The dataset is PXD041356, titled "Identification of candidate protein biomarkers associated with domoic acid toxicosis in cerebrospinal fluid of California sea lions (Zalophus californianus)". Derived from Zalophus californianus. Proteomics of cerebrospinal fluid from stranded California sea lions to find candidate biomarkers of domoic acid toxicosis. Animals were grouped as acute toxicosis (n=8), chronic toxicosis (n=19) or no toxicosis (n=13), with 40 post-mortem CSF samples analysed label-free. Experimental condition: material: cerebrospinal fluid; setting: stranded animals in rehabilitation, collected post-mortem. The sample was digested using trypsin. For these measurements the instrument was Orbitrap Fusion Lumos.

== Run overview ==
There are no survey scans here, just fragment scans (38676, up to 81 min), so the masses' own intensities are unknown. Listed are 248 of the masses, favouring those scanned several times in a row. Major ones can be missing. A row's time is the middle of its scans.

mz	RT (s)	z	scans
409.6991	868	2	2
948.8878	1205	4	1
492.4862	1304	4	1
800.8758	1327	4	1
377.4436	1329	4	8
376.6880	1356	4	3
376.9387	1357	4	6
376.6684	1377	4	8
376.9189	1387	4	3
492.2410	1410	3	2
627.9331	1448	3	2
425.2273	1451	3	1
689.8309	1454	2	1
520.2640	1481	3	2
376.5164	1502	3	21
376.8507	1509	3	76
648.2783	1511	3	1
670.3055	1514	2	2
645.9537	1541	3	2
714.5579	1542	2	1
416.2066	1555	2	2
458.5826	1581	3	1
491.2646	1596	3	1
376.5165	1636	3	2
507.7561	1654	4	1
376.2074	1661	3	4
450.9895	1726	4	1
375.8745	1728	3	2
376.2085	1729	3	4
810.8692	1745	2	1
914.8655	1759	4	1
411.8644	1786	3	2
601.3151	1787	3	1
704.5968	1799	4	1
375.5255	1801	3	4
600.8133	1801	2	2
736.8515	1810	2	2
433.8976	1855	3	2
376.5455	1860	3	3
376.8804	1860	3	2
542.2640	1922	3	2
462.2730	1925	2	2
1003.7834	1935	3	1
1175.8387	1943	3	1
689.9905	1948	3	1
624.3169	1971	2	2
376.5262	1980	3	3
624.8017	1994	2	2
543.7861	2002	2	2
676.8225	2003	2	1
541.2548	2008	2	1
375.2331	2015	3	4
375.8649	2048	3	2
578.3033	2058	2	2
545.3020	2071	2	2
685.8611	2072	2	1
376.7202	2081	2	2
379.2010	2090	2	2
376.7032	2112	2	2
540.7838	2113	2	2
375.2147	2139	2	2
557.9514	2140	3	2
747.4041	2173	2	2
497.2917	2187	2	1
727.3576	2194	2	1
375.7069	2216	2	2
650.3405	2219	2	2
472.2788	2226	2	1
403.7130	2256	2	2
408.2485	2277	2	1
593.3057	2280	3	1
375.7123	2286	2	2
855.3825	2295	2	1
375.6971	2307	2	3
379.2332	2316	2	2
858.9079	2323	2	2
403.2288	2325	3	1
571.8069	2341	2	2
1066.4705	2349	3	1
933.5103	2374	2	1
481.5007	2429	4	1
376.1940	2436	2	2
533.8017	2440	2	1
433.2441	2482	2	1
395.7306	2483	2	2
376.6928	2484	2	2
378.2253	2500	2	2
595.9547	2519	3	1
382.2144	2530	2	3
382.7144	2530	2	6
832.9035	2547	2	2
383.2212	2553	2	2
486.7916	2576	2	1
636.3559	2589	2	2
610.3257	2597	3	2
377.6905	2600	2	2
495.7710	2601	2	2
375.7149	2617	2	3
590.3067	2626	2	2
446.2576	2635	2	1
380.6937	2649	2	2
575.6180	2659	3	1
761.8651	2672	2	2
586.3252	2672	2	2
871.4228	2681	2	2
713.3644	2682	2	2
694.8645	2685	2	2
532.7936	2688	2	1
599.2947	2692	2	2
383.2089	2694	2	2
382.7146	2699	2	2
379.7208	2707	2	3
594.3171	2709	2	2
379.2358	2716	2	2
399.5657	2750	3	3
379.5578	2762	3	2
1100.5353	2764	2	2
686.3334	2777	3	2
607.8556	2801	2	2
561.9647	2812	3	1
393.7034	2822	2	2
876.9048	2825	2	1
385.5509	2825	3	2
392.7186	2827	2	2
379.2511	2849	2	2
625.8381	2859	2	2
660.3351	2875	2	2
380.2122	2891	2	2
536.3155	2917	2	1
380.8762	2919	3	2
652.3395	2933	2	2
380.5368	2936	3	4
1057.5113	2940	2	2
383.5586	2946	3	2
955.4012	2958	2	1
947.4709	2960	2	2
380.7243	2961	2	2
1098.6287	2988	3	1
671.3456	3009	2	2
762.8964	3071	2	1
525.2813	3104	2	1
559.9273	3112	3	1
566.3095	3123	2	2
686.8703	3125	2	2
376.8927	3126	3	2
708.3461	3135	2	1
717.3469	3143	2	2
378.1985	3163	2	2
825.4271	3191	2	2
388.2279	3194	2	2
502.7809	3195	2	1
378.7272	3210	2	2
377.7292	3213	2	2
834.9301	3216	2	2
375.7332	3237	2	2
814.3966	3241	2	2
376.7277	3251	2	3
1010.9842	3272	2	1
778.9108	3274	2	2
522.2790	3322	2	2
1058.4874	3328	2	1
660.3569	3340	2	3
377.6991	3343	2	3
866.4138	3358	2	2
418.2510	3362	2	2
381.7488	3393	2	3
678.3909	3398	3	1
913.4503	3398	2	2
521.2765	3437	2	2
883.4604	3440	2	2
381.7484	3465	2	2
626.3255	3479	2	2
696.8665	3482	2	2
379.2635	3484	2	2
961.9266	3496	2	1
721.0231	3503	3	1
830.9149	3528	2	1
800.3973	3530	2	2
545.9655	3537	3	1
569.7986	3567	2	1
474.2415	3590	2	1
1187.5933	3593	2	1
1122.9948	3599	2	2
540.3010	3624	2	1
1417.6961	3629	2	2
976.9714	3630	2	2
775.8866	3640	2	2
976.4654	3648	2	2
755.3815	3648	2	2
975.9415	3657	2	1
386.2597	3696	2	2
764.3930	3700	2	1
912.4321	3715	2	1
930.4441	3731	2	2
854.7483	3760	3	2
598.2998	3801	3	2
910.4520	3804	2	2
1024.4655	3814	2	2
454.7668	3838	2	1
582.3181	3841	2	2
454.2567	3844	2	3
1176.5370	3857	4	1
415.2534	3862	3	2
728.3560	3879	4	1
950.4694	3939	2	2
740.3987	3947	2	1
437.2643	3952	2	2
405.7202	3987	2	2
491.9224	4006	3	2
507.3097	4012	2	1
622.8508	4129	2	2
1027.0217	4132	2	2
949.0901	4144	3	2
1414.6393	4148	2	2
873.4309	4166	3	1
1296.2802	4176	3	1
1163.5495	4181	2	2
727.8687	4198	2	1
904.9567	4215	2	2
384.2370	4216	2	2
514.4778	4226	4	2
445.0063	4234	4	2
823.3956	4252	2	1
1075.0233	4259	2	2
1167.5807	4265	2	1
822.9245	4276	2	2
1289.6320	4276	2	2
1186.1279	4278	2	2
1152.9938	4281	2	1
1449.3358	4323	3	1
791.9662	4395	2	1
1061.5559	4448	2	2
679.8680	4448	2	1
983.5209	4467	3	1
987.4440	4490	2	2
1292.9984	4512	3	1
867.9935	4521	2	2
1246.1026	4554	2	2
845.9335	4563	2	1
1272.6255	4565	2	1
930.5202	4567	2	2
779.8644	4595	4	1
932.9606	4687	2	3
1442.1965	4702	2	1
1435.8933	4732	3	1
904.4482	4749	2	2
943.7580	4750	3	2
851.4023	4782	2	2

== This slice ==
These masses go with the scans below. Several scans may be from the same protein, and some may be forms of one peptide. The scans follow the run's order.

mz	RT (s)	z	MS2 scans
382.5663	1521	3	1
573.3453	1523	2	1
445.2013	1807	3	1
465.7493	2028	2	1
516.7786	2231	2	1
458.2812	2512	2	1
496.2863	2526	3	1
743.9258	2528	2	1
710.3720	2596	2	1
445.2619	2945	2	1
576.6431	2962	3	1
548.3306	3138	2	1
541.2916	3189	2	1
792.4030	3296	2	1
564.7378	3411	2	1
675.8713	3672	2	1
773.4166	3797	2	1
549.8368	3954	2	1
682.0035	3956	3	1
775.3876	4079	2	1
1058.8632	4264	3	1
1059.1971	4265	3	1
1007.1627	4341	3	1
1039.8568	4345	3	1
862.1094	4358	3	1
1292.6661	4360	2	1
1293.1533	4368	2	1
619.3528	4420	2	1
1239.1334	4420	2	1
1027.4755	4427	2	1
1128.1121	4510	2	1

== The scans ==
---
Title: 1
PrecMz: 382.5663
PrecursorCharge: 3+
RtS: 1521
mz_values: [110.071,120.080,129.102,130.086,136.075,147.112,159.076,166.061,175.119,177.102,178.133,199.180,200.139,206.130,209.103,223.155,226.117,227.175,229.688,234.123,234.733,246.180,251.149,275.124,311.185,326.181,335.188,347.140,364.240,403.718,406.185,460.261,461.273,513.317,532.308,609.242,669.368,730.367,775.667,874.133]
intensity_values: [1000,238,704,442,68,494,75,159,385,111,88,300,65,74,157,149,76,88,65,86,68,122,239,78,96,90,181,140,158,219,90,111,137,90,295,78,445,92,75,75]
Proposed sequence: ILLHHAAGSVK (prob. 99%)
From: Succinate-semialdehyde dehydrogenase (ALDH5A1, A0A6J2DVH5)
Peak labels: 147.112 [y1]; 246.180 [y2]; 461.273 [y5]; 532.308 [y6]; 669.368 [y7]; 335.188 [y7++]; 403.718 [y8++]; 460.261 [y9++]; 227.175 [b2]; 129.102 [y1-H2O]; 130.086 [y1-NH3]; 326.181 [y7-H2O++]; 199.180 [a2]; 209.103 [internal HA]; 223.155 [internal LH-CO]; 251.149 [internal LH]; 275.124 [internal HH]; 110.071 [immonium H]

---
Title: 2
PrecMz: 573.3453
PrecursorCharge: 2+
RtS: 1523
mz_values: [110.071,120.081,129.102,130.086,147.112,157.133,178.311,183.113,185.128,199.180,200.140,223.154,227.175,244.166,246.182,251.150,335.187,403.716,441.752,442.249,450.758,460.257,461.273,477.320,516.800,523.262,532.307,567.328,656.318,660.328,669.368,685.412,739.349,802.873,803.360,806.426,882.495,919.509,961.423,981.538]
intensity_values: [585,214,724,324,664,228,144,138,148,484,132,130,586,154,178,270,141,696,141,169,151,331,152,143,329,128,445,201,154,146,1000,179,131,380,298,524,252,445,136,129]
The same neutral mass as scan 1, at another charge and at about the same time. The peaks in common include scan 1's y1, y2, y5, y6, y7, y7++, y8++ and y9++.
Proposed sequence: ILLHHAAGSVK (prob. 99%)
From: Succinate-semialdehyde dehydrogenase (ALDH5A1, A0A6J2DVH5)
Peak labels: 147.112 [y1]; 246.182 [y2]; 461.273 [y5]; 532.307 [y6]; 669.368 [y7]; 335.187 [y7++]; 806.426 [y8]; 403.716 [y8++]; 919.509 [y9]; 460.257 [y9++]; 516.800 [y10++]; 227.175 [b2]; 477.320 [b4]; 685.412 [b6]; 450.758 [b9++]; 129.102 [y1-H2O]; 130.086 [y1-NH3]; 882.495 [b9-H2O]; 441.752 [b9-H2O++]; 199.180 [a2]; 223.154 [internal LH-CO]; 251.150 [internal LH]; 110.071 [immonium H]

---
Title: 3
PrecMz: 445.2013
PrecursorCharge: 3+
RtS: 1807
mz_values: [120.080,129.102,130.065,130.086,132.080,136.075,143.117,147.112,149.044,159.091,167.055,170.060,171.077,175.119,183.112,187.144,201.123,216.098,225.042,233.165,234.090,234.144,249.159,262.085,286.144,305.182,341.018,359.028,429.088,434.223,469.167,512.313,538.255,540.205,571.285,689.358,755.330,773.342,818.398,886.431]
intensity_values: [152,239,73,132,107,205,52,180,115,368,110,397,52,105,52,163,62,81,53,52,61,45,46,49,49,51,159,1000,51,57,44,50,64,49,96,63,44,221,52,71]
Proposed sequence: WC[+57.0215]TISDHEASK (prob. 99%)
From: Inhibitor of carbonic anhydrase isoform X1 (LOC113916746, A0A6J2C7W4)
Peak labels: 147.112 [y1]; 234.144 [y2]; 305.182 [y3]; 434.223 [y4]; 571.285 [y5]; 286.144 [y5++]; 773.342 [y7]; 886.431 [y8]; 129.102 [y1-H2O]; 130.086 [y1-NH3]; 755.330 [y7-H2O]; 469.167 [internal SDHE]; 159.091 [immonium W]

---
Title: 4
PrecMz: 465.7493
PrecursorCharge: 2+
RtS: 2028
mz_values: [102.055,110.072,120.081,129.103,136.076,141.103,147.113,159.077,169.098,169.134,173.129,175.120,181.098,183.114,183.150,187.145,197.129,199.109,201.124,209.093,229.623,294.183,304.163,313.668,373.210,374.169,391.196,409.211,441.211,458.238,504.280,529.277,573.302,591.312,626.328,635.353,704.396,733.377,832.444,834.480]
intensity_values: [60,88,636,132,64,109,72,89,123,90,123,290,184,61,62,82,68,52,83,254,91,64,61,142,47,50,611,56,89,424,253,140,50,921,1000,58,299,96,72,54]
Proposed sequence: EPISISER (prob. 99%)
From: Carbonic anhydrase (CA7, A0A6J2F7P3)
Peak labels: 175.120 [y1]; 304.163 [y2]; 391.196 [y3]; 504.280 [y4]; 591.312 [y5]; 704.396 [y6]; 374.169 [y3-NH3]; 573.302 [y5-H2O]; 209.093 [b2-H2O]; 409.211 [b4-H2O]; 102.055 [a1]; 199.109 [a2]; 173.129 [internal IS-CO]; 183.114 [internal IS-H2O]; 201.124 [internal IS]

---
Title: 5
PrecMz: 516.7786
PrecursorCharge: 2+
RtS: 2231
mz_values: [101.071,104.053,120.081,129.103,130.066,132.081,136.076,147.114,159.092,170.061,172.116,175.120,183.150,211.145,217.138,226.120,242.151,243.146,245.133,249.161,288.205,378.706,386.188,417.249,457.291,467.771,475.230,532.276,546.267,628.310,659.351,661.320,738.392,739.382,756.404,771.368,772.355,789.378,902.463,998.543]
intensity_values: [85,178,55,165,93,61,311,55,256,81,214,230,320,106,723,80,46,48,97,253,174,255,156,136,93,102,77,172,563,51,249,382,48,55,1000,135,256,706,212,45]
Proposed sequence: LYPIAQGDR (prob. 99%)
From: Carbonic anhydrase (CA7, A0A6J2F7P3)
Peak labels: 175.120 [y1]; 475.230 [y4]; 546.267 [y5]; 659.351 [y6]; 756.404 [y7]; 378.706 [y7++]; 738.392 [y7-H2O]; 739.382 [y7-NH3]; 249.161 [a2]; 101.071 [immonium Q]; 136.076 [immonium Y]

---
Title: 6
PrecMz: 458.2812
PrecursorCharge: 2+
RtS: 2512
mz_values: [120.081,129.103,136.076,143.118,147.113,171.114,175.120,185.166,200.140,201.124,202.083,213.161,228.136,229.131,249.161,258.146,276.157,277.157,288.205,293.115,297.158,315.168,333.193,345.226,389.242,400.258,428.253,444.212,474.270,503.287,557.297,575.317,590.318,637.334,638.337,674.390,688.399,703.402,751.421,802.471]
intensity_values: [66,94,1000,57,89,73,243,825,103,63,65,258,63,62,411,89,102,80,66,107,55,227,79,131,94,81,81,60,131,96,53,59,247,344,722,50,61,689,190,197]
Proposed sequence: IVLSNLEK (prob. 99%)
From: Inositol-1-monophosphatase (IMPA1, A0A6J2BKT3)
Peak labels: 147.113 [y1]; 276.157 [y2]; 389.242 [y3]; 503.287 [y4]; 590.318 [y5]; 703.402 [y6]; 802.471 [y7]; 213.161 [b2]; 129.103 [y1-H2O]; 258.146 [y2-H2O]; 185.166 [a2]; 297.158 [internal LSN-H2O]; 315.168 [internal LSN]; 428.253 [internal LSNL]; 444.212 [internal SNLE]

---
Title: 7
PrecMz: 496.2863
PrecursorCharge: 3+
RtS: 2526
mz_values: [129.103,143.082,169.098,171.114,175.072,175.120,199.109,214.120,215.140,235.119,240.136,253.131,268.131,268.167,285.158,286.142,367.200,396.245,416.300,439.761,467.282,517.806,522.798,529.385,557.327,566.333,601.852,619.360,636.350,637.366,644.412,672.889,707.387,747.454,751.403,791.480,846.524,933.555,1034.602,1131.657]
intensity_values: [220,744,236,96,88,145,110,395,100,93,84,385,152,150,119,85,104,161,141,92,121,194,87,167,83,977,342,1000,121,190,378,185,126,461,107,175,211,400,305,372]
Proposed sequence: AAAAAPTSVKPIFSR (prob. 99%)
From: NADH dehydrogenase [ubiquinone] 1 alpha subcomplex subunit 6 (NDUFA6, A0A6J2CXV0)
Peak labels: 175.120 [y1]; 619.360 [y5]; 747.454 [y6]; 846.524 [y7]; 933.555 [y8]; 467.282 [y8++]; 1034.602 [y9]; 517.806 [y9++]; 1131.657 [y10]; 566.333 [y10++]; 601.852 [y11++]; 637.366 [y12++]; 672.889 [y13++]; 143.082 [b2]; 214.120 [b3]; 285.158 [b4]; 557.327 [y10-H2O++]; 169.098 [internal AP]; 171.114 [internal PT-CO]; 199.109 [internal PT]; 240.136 [internal AAP]; 268.131 [internal PTS-H2O]; 286.142 [internal PTS]

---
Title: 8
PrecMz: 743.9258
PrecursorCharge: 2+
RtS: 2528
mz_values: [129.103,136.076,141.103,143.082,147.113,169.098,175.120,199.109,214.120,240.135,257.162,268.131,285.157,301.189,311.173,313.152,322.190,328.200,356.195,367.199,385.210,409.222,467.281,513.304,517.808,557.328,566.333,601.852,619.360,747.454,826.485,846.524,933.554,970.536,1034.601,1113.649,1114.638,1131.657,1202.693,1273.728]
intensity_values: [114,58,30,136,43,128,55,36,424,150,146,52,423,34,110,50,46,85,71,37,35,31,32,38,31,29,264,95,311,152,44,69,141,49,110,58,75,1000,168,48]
The same neutral mass as scan 7, at another charge and at about the same time. Shared peaks include scan 7's y7, y8, y8++, y9, y9++, y10, y10++ and y11++.
Proposed sequence: AAAAAPTSVKPIFSR (prob. 99%)
From: NADH dehydrogenase [ubiquinone] 1 alpha subcomplex subunit 6 (NDUFA6, A0A6J2CXV0)
Peak labels: 175.120 [y1]; 409.222 [y3]; 619.360 [y5]; 747.454 [y6]; 846.524 [y7]; 933.554 [y8]; 467.281 [y8++]; 1034.601 [y9]; 517.808 [y9++]; 1131.657 [y10]; 566.333 [y10++]; 1202.693 [y11]; 601.852 [y11++]; 1273.728 [y12]; 143.082 [b2]; 214.120 [b3]; 285.157 [b4]; 356.195 [b5]; 1113.649 [y10-H2O]; 1114.638 [y10-NH3]; 557.328 [y10-H2O++]; 257.162 [a4]; 328.200 [a5]; 141.103 [internal AP-CO]; 169.098 [internal AP]; 199.109 [internal PT]; 240.135 [internal AAP]; 311.173 [internal AAAP]; 385.210 [internal PTSV]; 513.304 [internal PTSVK]

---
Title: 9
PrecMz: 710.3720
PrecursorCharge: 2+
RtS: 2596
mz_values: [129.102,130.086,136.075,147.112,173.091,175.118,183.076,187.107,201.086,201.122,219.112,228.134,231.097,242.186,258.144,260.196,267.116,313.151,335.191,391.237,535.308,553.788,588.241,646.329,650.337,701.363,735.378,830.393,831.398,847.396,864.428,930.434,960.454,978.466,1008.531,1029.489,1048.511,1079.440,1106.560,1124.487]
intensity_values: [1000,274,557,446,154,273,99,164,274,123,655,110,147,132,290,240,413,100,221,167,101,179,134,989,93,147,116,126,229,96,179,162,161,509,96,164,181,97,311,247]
Proposed sequence: EAIKNEMNVMIK (prob. 99%)
From: Inositol-1-monophosphatase (IMPA1, A0A6J2BKT3)
Peak labels: 147.112 [y1]; 260.196 [y2]; 391.237 [y3]; 735.378 [y6]; 864.428 [y7]; 978.466 [y8]; 1106.560 [y9]; 553.788 [y9++]; 201.086 [b2]; 930.434 [b8]; 1029.489 [b9]; 129.102 [y1-H2O]; 130.086 [y1-NH3]; 242.186 [y2-H2O]; 847.396 [y7-NH3]; 960.454 [y8-H2O]; 183.076 [b2-H2O]; 173.091 [a2]; 701.363 [prec-H2O++]

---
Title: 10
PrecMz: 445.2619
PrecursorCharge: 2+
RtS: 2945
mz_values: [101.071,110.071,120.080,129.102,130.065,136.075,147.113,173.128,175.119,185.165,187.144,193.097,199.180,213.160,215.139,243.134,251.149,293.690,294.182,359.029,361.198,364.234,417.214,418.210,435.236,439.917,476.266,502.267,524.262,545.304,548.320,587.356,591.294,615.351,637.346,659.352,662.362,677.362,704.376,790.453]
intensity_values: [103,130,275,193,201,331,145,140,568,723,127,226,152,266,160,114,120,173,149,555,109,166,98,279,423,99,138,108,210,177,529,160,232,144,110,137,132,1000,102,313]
Proposed sequence: VLELPYR (prob. 99%)
From: Leukocyte elastase inhibitor (SERPINB1, A0A6J2DRB2)
Peak labels: 175.119 [y1]; 435.236 [y3]; 548.320 [y4]; 677.362 [y5]; 790.453 [y6]; 213.160 [b2]; 418.210 [y3-NH3]; 659.352 [y5-H2O]; 185.165 [a2]; 215.139 [internal LE-CO]; 243.134 [internal LE]; 136.075 [immonium Y]

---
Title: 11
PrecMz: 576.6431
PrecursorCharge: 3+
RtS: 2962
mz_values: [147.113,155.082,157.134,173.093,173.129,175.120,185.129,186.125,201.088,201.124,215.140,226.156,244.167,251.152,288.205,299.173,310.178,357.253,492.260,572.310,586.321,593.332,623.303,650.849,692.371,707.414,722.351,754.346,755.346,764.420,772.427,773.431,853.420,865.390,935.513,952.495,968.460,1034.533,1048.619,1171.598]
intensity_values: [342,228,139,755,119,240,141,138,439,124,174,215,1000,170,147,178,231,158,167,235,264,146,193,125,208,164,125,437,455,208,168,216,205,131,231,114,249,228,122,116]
Proposed sequence: AENLDHIEVNVHLPK (prob. 99%)
From: Leukocyte elastase inhibitor (SERPINB1, A0A6J2DRB2)
Peak labels: 147.113 [y1]; 244.167 [y2]; 357.253 [y3]; 707.414 [y6]; 935.513 [y8]; 1048.619 [y9]; 593.332 [y10++]; 650.849 [y11++]; 764.420 [y13++]; 201.088 [b2]; 226.156 [y2-H2O]; 173.093 [a2]

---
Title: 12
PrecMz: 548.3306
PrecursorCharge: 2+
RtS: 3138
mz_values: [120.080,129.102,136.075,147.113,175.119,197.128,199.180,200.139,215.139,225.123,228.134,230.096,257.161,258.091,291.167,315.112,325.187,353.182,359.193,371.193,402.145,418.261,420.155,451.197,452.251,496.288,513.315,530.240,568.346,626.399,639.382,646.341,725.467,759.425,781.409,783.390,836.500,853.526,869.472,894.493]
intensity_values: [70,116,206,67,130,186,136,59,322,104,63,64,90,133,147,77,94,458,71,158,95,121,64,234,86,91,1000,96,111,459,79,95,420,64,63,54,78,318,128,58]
Proposed sequence: EIQVIPLQR (prob. 99%)
From: Inositol-1-monophosphatase (IMPA1, A0A6J2BKT3)
Peak labels: 175.119 [y1]; 513.315 [y4]; 257.161 [y4++]; 626.399 [y5]; 725.467 [y6]; 853.526 [y7]; 371.193 [b3]; 496.288 [y4-NH3]; 836.500 [y7-NH3]; 225.123 [b2-H2O]; 353.182 [b3-H2O]; 452.251 [b4-H2O]; 215.139 [a2]; 200.139 [internal QV-CO]; 228.134 [internal QV]

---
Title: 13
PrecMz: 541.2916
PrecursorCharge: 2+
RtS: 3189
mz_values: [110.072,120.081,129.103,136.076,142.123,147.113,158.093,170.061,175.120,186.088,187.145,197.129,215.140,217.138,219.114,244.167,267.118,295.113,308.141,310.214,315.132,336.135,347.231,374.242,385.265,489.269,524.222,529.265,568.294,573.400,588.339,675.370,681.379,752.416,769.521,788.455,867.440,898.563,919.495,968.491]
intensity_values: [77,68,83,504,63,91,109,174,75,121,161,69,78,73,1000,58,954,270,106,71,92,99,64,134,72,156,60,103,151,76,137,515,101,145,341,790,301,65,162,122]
Proposed sequence: LTDALYMVR (prob. 99%)
From: Carbonic anhydrase (CA7, A0A6J2F7P3)
Peak labels: 175.120 [y1]; 568.294 [y4]; 681.379 [y5]; 752.416 [y6]; 867.440 [y7]; 968.491 [y8]; 215.140 [b2]; 158.093 [y1-NH3]; 197.129 [b2-H2O]; 187.145 [a2]; 136.076 [immonium Y]
Apparently also in the isolation window: YMLSVDNLK [z=2] - 147.113 [y1]; 295.113 [b2]; 374.242 [y3]; 489.269 [y4]; 588.339 [y5]; 675.370 [y6]; 788.455 [y7]; 919.495 [y8]

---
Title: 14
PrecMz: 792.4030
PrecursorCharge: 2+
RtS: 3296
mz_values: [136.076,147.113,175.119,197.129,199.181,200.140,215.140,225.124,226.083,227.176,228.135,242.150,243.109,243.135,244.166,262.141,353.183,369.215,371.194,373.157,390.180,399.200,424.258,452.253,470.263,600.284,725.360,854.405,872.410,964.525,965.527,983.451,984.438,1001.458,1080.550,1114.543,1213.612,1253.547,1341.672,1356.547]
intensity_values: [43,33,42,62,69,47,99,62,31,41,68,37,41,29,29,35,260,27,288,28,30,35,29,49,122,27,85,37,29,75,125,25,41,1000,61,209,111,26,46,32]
Compared with scan 12, this peptide measures about 488.14 Da heavier. The peaks in common include scan 12's b3. Moved by the same mass: that scan's y4 to 1001.458 (y8 here), y5 to 1114.543 (y9 here), y6 to 1213.612 (y10 here), y7 to 1341.672 (y11 here).
Proposed sequence: EIQVIPLQRDDEE (prob. 90%)
From: Inositol-1-monophosphatase (IMPA1, A0A6J2BKT3)
Peak labels: 1001.458 [y8]; 1114.543 [y9]; 1213.612 [y10]; 1341.672 [y11]; 243.135 [b2]; 371.194 [b3]; 470.263 [b4]; 983.451 [y8-H2O]; 984.438 [y8-NH3]; 225.124 [b2-H2O]; 353.183 [b3-H2O]; 452.253 [b4-H2O]; 215.140 [a2]; 200.140 [internal QV-CO]; 228.135 [internal QV]; 242.150 [internal IQ]; 725.360 [internal PLQRDD]

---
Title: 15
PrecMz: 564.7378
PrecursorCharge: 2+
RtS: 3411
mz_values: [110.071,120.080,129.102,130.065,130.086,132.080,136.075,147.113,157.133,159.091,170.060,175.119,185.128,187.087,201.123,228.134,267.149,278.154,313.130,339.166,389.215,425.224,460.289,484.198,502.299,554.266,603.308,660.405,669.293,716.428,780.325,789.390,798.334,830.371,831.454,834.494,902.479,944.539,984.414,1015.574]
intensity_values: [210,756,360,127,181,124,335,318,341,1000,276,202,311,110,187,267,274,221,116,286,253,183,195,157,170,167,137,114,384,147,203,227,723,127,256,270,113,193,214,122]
Proposed sequence: GSWEDEFMK (prob. 99%)
From: Leukocyte elastase inhibitor (SERPINB1, A0A6J2DRB2)
Peak labels: 147.113 [y1]; 278.154 [y2]; 425.224 [y3]; 554.266 [y4]; 669.293 [y5]; 798.334 [y6]; 984.414 [y7]; 129.102 [y1-H2O]; 130.086 [y1-NH3]; 780.325 [y6-H2O]; 484.198 [y7-NH3++]; 313.130 [b3-H2O]; 120.080 [immonium F]; 159.091 [immonium W]
Apparently also in the isolation window: LNIWDVGGQK [z=2] - 228.134 [b2]; 389.215 [y4]; 603.308 [y6]; 789.390 [y7]; 902.479 [y8]

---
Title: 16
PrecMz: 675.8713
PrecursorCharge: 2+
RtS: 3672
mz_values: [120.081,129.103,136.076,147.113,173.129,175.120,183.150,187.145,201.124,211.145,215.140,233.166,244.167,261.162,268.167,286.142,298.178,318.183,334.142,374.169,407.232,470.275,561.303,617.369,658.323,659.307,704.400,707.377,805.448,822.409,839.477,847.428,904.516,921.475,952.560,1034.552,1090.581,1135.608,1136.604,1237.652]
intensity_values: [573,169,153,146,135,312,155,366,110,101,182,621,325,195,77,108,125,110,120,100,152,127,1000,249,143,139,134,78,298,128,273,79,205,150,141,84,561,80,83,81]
Proposed sequence: no confident match

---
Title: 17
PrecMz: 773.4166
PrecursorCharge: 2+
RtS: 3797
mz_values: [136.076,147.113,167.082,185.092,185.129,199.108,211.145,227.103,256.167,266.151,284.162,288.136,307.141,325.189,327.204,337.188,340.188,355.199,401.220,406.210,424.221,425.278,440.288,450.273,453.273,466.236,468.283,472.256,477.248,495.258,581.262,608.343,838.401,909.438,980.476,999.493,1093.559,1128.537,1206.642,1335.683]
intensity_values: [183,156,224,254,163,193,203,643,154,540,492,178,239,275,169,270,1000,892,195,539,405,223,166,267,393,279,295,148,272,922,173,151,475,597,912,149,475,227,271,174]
Proposed sequence: IPELLAAGTVDSMTK (prob. 99%)
From: Leukocyte elastase inhibitor (SERPINB1, A0A6J2DRB2)
Peak labels: 147.113 [y1]; 466.236 [y4]; 581.262 [y5]; 838.401 [y8]; 909.438 [y9]; 980.476 [y10]; 1093.559 [y11]; 1206.642 [y12]; 1335.683 [y13]; 211.145 [b2]; 340.188 [b3]; 453.273 [b4]; 425.278 [a4]; 256.167 [internal LAA]

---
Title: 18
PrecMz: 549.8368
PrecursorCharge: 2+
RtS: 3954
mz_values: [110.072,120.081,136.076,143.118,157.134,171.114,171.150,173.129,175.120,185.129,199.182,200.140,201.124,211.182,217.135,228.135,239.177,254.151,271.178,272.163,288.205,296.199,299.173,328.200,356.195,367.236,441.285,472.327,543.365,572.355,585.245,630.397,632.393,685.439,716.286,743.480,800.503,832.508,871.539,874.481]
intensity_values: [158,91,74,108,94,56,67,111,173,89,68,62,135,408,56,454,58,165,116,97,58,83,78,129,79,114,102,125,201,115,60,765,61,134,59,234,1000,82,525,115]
Proposed sequence: GGLAGLSAALLR (prob. 99%)
From: Succinate-semialdehyde dehydrogenase (ALDH5A1, A0A6J2DVH5)
Peak labels: 175.120 [y1]; 288.205 [y2]; 472.327 [y4]; 543.365 [y5]; 630.397 [y6]; 743.480 [y7]; 800.503 [y8]; 871.539 [y9]; 228.135 [b3]; 299.173 [b4]; 356.195 [b5]; 271.178 [y2-NH3]; 200.140 [a3]; 328.200 [a5]; 143.118 [internal GL-CO]; 157.134 [internal LA-CO]; 171.114 [internal GL]; 173.129 [internal LS-CO]; 185.129 [internal LA]; 201.124 [internal LS]; 254.151 [internal LSA-H2O]; 272.163 [internal LSA]

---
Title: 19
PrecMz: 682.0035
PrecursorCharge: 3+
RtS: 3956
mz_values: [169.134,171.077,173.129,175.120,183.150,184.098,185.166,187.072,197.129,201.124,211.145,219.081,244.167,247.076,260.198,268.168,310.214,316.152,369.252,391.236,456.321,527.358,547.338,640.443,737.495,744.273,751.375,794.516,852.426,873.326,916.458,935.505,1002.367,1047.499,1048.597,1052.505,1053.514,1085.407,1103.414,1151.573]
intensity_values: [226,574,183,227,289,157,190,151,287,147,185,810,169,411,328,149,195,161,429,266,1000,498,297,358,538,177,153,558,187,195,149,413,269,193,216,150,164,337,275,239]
Proposed sequence: DMLC[+57.0215]SHEETFGPLAPVIK (prob. 99%)
From: Succinate-semialdehyde dehydrogenase (ALDH5A1, A0A6J2DVH5)
Peak labels: 260.198 [y2]; 456.321 [y4]; 527.358 [y5]; 640.443 [y6]; 737.495 [y7]; 369.252 [y7++]; 794.516 [y8]; 247.076 [b2]; 873.326 [b7]; 1002.367 [b8]; 1103.414 [b9]; 1085.407 [b9-H2O]; 219.081 [a2]; 169.134 [internal PV-CO]; 183.150 [internal PL-CO]; 197.129 [internal PV]; 211.145 [internal PL]; 268.168 [internal GPL]; 310.214 [internal PVI]

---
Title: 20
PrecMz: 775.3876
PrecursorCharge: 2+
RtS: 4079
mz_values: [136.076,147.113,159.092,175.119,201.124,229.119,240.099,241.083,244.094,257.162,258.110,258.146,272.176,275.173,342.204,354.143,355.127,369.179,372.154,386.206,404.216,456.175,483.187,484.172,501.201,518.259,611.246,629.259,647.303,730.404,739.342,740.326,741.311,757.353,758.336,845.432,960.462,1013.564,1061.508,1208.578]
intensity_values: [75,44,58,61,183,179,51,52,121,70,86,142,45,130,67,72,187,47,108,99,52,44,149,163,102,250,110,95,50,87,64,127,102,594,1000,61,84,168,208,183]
Proposed sequence: DLLFTDDTHGFLR (prob. 99%)
From: Inhibitor of carbonic anhydrase isoform X1 (LOC113916746, A0A6J2C7W4)
Peak labels: 175.119 [y1]; 730.404 [y6]; 845.432 [y7]; 960.462 [y8]; 1061.508 [y9]; 1208.578 [y10]; 229.119 [b2]; 342.204 [b3]; 201.124 [a2]

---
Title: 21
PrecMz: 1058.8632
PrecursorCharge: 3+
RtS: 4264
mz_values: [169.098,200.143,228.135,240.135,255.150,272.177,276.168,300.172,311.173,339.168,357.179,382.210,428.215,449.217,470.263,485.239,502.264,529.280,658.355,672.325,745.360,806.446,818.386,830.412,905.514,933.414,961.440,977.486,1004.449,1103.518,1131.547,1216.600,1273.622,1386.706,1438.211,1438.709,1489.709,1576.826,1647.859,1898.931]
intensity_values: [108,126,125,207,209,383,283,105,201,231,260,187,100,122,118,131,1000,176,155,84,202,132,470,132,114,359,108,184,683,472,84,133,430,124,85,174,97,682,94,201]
Proposed sequence: WLPAAAAFPVHDPASGAELGLVADC[+57.0215]GVPETR (prob. 90%)
From: Succinate-semialdehyde dehydrogenase (ALDH5A1, A0A6J2DVH5)
Peak labels: 276.168 [y2]; 502.264 [y4]; 658.355 [y6]; 818.386 [y7]; 933.414 [y8]; 1004.449 [y9]; 1103.518 [y10]; 1216.600 [y11]; 1273.622 [y12]; 1386.706 [y13]; 1898.931 [y19]; 1438.211 [y29++]; 300.172 [b2]; 830.412 [b17++]; 485.239 [y4-NH3]; 272.177 [a2]; 169.098 [internal PA]; 240.135 [internal PAA]; 311.173 [internal PAAA]; 382.210 [internal PAAAA]; 449.217 [internal PVHD]; 529.280 [internal PAAAAF]; 1438.709 [y29++ isotope]
Apparently also in the isolation window: EINLAPDSSSVVVSGLMVATK [z=2] - 357.179 [b3]; 470.263 [b4]; 806.446 [y8]; 905.514 [y9]; 1576.826 [y16]; 1647.859 [y17]

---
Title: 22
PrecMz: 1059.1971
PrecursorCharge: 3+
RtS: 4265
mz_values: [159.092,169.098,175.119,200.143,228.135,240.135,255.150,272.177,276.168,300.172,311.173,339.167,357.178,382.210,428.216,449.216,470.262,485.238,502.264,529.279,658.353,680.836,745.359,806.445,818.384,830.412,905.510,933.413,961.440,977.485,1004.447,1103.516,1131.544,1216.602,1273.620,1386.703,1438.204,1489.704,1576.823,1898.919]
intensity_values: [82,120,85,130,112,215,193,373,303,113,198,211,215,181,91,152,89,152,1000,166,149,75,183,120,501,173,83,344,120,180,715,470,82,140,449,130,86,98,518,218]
Proposed sequence: WLPAAAAFPVHDPASGAELGLVADC[+57.0215]GVPETR via the M+1 peak (prob. 90%)
From: Succinate-semialdehyde dehydrogenase (ALDH5A1, A0A6J2DVH5)
Peak labels: 175.119 [y1]; 276.168 [y2]; 502.264 [y4]; 658.353 [y6]; 818.384 [y7]; 933.413 [y8]; 1004.447 [y9]; 1103.516 [y10]; 1216.602 [y11]; 1273.620 [y12]; 1386.703 [y13]; 1898.919 [y19]; 1438.204 [y29++]; 300.172 [b2]; 830.412 [b17++]; 485.238 [y4-NH3]; 272.177 [a2]; 169.098 [internal PA]; 240.135 [internal PAA]; 311.173 [internal PAAA]; 382.210 [internal PAAAA]; 449.216 [internal PVHD]; 529.279 [internal PAAAAF]; 159.092 [immonium W]

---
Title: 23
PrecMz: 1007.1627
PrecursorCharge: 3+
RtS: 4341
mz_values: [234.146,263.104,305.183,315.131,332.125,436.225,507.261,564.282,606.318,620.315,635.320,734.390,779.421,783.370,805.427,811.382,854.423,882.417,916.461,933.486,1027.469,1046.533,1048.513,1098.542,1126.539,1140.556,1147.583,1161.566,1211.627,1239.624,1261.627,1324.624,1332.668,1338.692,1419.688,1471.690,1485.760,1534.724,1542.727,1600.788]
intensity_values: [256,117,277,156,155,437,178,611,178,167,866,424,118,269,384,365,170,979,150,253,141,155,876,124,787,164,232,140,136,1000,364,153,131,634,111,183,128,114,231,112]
Proposed sequence: VSMELGGHAPFIVFDSANVDQAVAGAMASK (prob. 99%)
From: Succinate-semialdehyde dehydrogenase (ALDH5A1, A0A6J2DVH5)
Peak labels: 234.146 [y2]; 305.183 [y3]; 436.225 [y4]; 507.261 [y5]; 564.282 [y6]; 635.320 [y7]; 734.390 [y8]; 805.427 [y9]; 933.486 [y10]; 1048.513 [y11]; 1147.583 [y12]; 1261.627 [y13]; 1332.668 [y14]; 1419.688 [y15]; 1534.724 [y16]; 811.382 [b8]; 882.417 [b9]; 1126.539 [b11]; 1239.624 [b12]; 620.315 [b12++]; 1338.692 [b13]; 1485.760 [b14]; 1600.788 [b15]; 916.461 [y10-NH3]; 854.423 [a9]; 1098.542 [a11]; 1211.627 [a12]; 263.104 [internal FD]; 315.131 [internal DQA]

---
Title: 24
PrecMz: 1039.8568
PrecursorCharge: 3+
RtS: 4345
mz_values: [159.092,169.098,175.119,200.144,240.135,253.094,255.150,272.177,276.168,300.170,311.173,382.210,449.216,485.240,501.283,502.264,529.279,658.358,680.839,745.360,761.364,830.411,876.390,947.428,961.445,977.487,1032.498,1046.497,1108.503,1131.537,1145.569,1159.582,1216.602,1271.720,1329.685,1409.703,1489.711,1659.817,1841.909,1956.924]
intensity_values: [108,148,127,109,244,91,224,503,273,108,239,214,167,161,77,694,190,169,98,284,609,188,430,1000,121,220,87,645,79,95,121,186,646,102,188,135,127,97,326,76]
Compared with scan 21, the neutral mass is about 57.02 Da lighter. The peaks in common include that scan's b2, y2, y4 and y6. Shifted by that mass: scan 21's y7 to 761.364, y8 to 876.390, y9 to 947.428, y10 to 1046.497, y11 to 1159.582.
Proposed sequence: WLPAAAAFPVHDPASGAELGLVADCGVPETR (prob. 99%)
From: Succinate-semialdehyde dehydrogenase (ALDH5A1, A0A6J2DVH5)
Peak labels: 175.119 [y1]; 276.168 [y2]; 502.264 [y4]; 658.358 [y6]; 761.364 [y7]; 876.390 [y8]; 947.428 [y9]; 1046.497 [y10]; 1159.582 [y11]; 1216.602 [y12]; 1329.685 [y13]; 1841.909 [y19]; 1956.924 [y20]; 1145.569 [y23++]; 1409.703 [y29++]; 300.170 [b2]; 485.240 [y4-NH3]; 272.177 [a2]; 169.098 [internal PA]; 240.135 [internal PAA]; 253.094 [internal HD]; 311.173 [internal PAAA]; 382.210 [internal PAAAA]; 449.216 [internal PVHD]; 529.279 [internal PAAAAF]; 159.092 [immonium W]

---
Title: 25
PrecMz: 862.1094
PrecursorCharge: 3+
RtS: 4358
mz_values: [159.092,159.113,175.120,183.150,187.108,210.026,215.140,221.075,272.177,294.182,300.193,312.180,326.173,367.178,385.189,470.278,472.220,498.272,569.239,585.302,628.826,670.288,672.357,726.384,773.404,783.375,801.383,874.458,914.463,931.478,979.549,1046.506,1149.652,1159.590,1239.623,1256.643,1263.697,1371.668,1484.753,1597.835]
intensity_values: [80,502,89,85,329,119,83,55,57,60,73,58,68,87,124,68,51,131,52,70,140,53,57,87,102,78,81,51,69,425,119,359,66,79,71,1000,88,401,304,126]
Proposed sequence: SVLTDSPTWIIDPIDGTTNFVHR (prob. 99%)
From: Inositol-1-monophosphatase (IMPA1, A0A6J2BKT3)
Peak labels: 175.120 [y1]; 312.180 [y2]; 672.357 [y5]; 773.404 [y6]; 874.458 [y7]; 931.478 [y8]; 1046.506 [y9]; 1159.590 [y10]; 1256.643 [y11]; 628.826 [y11++]; 1371.668 [y12]; 1484.753 [y13]; 1597.835 [y14]; 187.108 [b2]; 300.193 [b3]; 1239.623 [y11-NH3]; 159.113 [a2]; 215.140 [internal LT]; 326.173 [internal IDP]; 367.178 [internal PTW-H2O]; 385.189 [internal PTW]; 472.220 [internal SPTW]; 498.272 [internal PTWI]; 726.384 [internal PTWIID]; 159.092 [immonium W]

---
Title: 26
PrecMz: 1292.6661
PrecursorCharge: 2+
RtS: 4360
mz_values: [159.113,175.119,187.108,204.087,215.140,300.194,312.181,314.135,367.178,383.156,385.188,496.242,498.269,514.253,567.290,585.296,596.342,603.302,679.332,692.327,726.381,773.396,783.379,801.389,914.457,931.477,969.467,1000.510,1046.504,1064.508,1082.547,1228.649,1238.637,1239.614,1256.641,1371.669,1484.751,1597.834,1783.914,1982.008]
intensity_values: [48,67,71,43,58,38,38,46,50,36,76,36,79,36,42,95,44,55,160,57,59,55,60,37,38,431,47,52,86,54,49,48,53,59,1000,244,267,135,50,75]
The same neutral mass as scan 25, at another charge and at about the same time. Recurring here: scan 25's y1, y2, y8, y9, y11, y12, y13 and y14.
Proposed sequence: SVLTDSPTWIIDPIDGTTNFVHR (prob. 99%)
From: Inositol-1-monophosphatase (IMPA1, A0A6J2BKT3)
Peak labels: 175.119 [y1]; 312.181 [y2]; 931.477 [y8]; 1046.504 [y9]; 1256.641 [y11]; 1371.669 [y12]; 1484.751 [y13]; 1597.834 [y14]; 1783.914 [y15]; 1982.008 [y17]; 187.108 [b2]; 300.194 [b3]; 603.302 [b6]; 914.457 [y8-NH3]; 1238.637 [y11-H2O]; 1239.614 [y11-NH3]; 585.296 [b6-H2O]; 969.467 [b9-H2O]; 1082.547 [b10-H2O]; 159.113 [a2]; 215.140 [internal LT]; 367.178 [internal PTW-H2O]; 385.188 [internal PTW]; 498.269 [internal PTWI]; 726.381 [internal PTWIID]

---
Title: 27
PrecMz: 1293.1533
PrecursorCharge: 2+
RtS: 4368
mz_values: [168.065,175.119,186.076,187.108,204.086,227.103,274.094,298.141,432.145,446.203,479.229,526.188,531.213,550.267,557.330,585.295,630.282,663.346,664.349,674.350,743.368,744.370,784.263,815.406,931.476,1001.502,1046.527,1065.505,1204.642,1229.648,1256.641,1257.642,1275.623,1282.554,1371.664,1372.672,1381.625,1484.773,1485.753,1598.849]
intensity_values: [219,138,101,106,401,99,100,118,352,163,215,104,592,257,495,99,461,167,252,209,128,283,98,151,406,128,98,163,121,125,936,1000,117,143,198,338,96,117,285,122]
Proposed sequence: unassigned

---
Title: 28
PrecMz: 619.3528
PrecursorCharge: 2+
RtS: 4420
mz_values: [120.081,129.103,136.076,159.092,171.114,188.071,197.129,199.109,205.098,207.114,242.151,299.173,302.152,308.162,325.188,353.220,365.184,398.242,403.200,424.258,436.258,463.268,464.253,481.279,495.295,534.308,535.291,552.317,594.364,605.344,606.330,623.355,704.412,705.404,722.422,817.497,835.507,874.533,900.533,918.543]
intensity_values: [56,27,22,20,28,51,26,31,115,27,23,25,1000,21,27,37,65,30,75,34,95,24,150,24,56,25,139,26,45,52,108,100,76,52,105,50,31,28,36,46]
Proposed sequence: QPVGVAAVITPW (prob. 99%)
From: Succinate-semialdehyde dehydrogenase (ALDH5A1, A0A6J2DVH5)
Peak labels: 205.098 [y1]; 302.152 [y2]; 403.200 [y3]; 325.188 [b3]; 481.279 [b5]; 552.317 [b6]; 623.355 [b7]; 722.422 [b8]; 835.507 [b9]; 308.162 [b3-NH3]; 365.184 [b4-NH3]; 463.268 [b5-H2O]; 464.253 [b5-NH3]; 534.308 [b6-H2O]; 535.291 [b6-NH3]; 605.344 [b7-H2O]; 606.330 [b7-NH3]; 704.412 [b8-H2O]; 705.404 [b8-NH3]; 817.497 [b9-H2O]; 918.543 [b10-H2O]; 171.114 [internal VA]; 197.129 [internal PV]; 199.109 [internal TP]; 242.151 [internal VAA]; 299.173 [internal GVAA]; 353.220 [internal PVGV]; 424.258 [internal PVGVA]; 495.295 [internal PVGVAA]; 159.092 [immonium W]

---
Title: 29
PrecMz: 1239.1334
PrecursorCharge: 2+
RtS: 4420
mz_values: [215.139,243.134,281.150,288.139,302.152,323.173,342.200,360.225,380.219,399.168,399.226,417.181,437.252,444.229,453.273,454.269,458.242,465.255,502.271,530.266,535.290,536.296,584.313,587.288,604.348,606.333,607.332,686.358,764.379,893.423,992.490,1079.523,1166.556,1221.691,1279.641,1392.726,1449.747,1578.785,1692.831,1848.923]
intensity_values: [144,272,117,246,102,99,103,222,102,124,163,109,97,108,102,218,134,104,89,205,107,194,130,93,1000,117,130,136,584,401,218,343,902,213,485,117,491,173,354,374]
Proposed sequence: LEVGMVGVNEGLISSVEC[+57.0215]PFGGVK (prob. 99%)
From: Succinate-semialdehyde dehydrogenase (ALDH5A1, A0A6J2DVH5)
Peak labels: 360.225 [y4]; 604.348 [y6]; 764.379 [y7]; 893.423 [y8]; 992.490 [y9]; 1079.523 [y10]; 1166.556 [y11]; 1279.641 [y12]; 1392.726 [y13]; 1449.747 [y14]; 1578.785 [y15]; 1692.831 [y16]; 1848.923 [y18]; 243.134 [b2]; 342.200 [b3]; 399.226 [b4]; 530.266 [b5]; 686.358 [b7]; 215.139 [a2]; 502.271 [a5]; 288.139 [internal VGM]; 302.152 [internal PFG]; 417.181 [internal EVGM]; 458.242 [internal PFGGV]

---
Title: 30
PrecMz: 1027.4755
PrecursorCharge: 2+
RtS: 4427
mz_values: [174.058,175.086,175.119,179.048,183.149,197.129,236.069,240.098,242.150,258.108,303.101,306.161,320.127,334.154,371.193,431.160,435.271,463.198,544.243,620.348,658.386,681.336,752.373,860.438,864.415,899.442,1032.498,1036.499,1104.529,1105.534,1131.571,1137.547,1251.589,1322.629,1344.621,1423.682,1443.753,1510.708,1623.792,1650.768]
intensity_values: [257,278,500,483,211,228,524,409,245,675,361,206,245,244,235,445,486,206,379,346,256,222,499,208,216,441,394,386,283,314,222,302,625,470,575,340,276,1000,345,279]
Proposed sequence: [+42.0106]-MEQLSTANTHFAMDLFR (prob. 90%)
From: Leukocyte elastase inhibitor (SERPINB1, A0A6J2DRB2)
Peak labels: 175.119 [y1]; 435.271 [y3]; 681.336 [y5]; 752.373 [y6]; 899.442 [y7]; 1036.499 [y8]; 1137.547 [y9]; 1251.589 [y10]; 1322.629 [y11]; 1423.682 [y12]; 1510.708 [y13]; 1623.792 [y14]; 174.058 [b1]; 303.101 [b2]; 431.160 [b3]; 544.243 [b4]; 240.098 [internal EQ-H2O]; 242.150 [internal QL]; 258.108 [internal EQ]; 371.193 [internal EQL]

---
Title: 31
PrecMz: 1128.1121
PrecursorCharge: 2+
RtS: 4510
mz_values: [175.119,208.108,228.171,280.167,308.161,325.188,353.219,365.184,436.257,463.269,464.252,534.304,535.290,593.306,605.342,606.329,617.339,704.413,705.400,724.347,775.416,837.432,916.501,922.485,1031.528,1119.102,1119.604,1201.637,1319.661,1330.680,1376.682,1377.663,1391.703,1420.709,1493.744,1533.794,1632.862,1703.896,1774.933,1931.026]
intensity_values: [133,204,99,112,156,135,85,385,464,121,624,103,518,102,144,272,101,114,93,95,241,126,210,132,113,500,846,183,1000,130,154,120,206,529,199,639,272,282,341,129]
Compared with scan 28, this peptide measures about 1017.52 Da heavier. Recurring here: scan 28's b3. Moved by the same mass: that scan's y2 to 1319.661 (y11 here), y3 to 1420.709 (y12 here).
Proposed sequence: QPVGVAAVITPWNFPSAMITR (prob. 99%)
From: Succinate-semialdehyde dehydrogenase (ALDH5A1, A0A6J2DVH5)
Peak labels: 175.119 [y1]; 775.416 [y7]; 922.485 [y8]; 1319.661 [y11]; 1420.709 [y12]; 1533.794 [y13]; 1632.862 [y14]; 1703.896 [y15]; 1774.933 [y16]; 1931.026 [y18]; 325.188 [b3]; 208.108 [b2-H2O]; 308.161 [b3-NH3]; 365.184 [b4-NH3]; 463.269 [b5-H2O]; 464.252 [b5-NH3]; 534.304 [b6-H2O]; 535.290 [b6-NH3]; 605.342 [b7-H2O]; 606.329 [b7-NH3]; 704.413 [b8-H2O]; 705.400 [b8-NH3]; 1119.102 [prec-H2O++]; 1119.604 [prec-NH3++]; 353.219 [internal PVGV]

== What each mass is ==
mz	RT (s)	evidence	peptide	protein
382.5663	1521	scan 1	ILLHHAAGSVK	ALDH5A1
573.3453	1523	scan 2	ILLHHAAGSVK	ALDH5A1
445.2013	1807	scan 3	WC[+57.0215]TISDHEASK	Inhibitor of carbonic anhydrase isoform X1 (A0A6J2C7W4)
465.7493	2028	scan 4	EPISISER	CA7
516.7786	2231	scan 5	LYPIAQGDR	CA7
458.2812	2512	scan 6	IVLSNLEK	IMPA1
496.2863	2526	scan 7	AAAAAPTSVKPIFSR	NDUFA6
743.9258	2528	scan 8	AAAAAPTSVKPIFSR	NDUFA6
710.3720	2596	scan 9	EAIKNEMNVMIK	IMPA1
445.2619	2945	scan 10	VLELPYR	SERPINB1
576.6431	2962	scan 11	AENLDHIEVNVHLPK	SERPINB1
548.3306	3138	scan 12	EIQVIPLQR	IMPA1
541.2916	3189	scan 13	LTDALYMVR	CA7
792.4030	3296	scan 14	EIQVIPLQRDDEE	IMPA1
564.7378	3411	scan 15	GSWEDEFMK	SERPINB1
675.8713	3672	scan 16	unknown	-
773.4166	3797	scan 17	IPELLAAGTVDSMTK	SERPINB1
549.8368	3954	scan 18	GGLAGLSAALLR	ALDH5A1
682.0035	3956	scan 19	DMLC[+57.0215]SHEETFGPLAPVIK	ALDH5A1
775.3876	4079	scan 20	DLLFTDDTHGFLR	Inhibitor of carbonic anhydrase isoform X1 (A0A6J2C7W4)
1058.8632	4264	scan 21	WLPAAAAFPVHDPASGAELGLVADC[+57.0215]GVPETR	ALDH5A1
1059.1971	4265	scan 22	WLPAAAAFPVHDPASGAELGLVADC[+57.0215]GVPETR via the M+1 peak	ALDH5A1
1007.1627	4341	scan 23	VSMELGGHAPFIVFDSANVDQAVAGAMASK	ALDH5A1
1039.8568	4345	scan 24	WLPAAAAFPVHDPASGAELGLVADCGVPETR	ALDH5A1
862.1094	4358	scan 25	SVLTDSPTWIIDPIDGTTNFVHR	IMPA1
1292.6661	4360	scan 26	SVLTDSPTWIIDPIDGTTNFVHR	IMPA1
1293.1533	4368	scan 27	unknown	-
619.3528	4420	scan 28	QPVGVAAVITPW	ALDH5A1
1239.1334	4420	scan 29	LEVGMVGVNEGLISSVEC[+57.0215]PFGGVK	ALDH5A1
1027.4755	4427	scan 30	[+42.0106]-MEQLSTANTHFAMDLFR	SERPINB1
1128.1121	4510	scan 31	QPVGVAAVITPWNFPSAMITR	ALDH5A1

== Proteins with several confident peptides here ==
- Scans 1, 2, 18, 19, 21, 22, 23, 24, 28, 29 and 31: 8 peptides of Succinate-semialdehyde dehydrogenase (ALDH5A1, A0A6J2DVH5). These scans cover residues 37-48, 57-87, 181-201, 279-289, 291-320, 419-436 and 473-496 of its 523 residues.
- Scans 3 and 20: 2 peptides of Inhibitor of carbonic anhydrase isoform X1 (LOC113916746, A0A6J2C7W4). These scans cover residues 27-37 and 315-327 of its 699 residues.
- Scans 4, 5 and 13: 3 peptides of Carbonic anhydrase (CA7, A0A6J2F7P3). These scans cover residues 21-29, 162-170 and 216-223 of its 264 residues.
- Scans 6, 9, 12, 14, 25 and 26: 5 peptides of Inositol-1-monophosphatase (IMPA1, A0A6J2BKT3). These scans cover residues 25-36, 79-101, 174-181 and 265-277 of its 277 residues.
- Scans 10, 11, 15, 17 and 30: 5 peptides of Leukocyte elastase inhibitor (SERPINB1, A0A6J2DRB2). These scans cover residues 1-17, 144-158, 169-177, 216-222 and 261-275 of its 378 residues.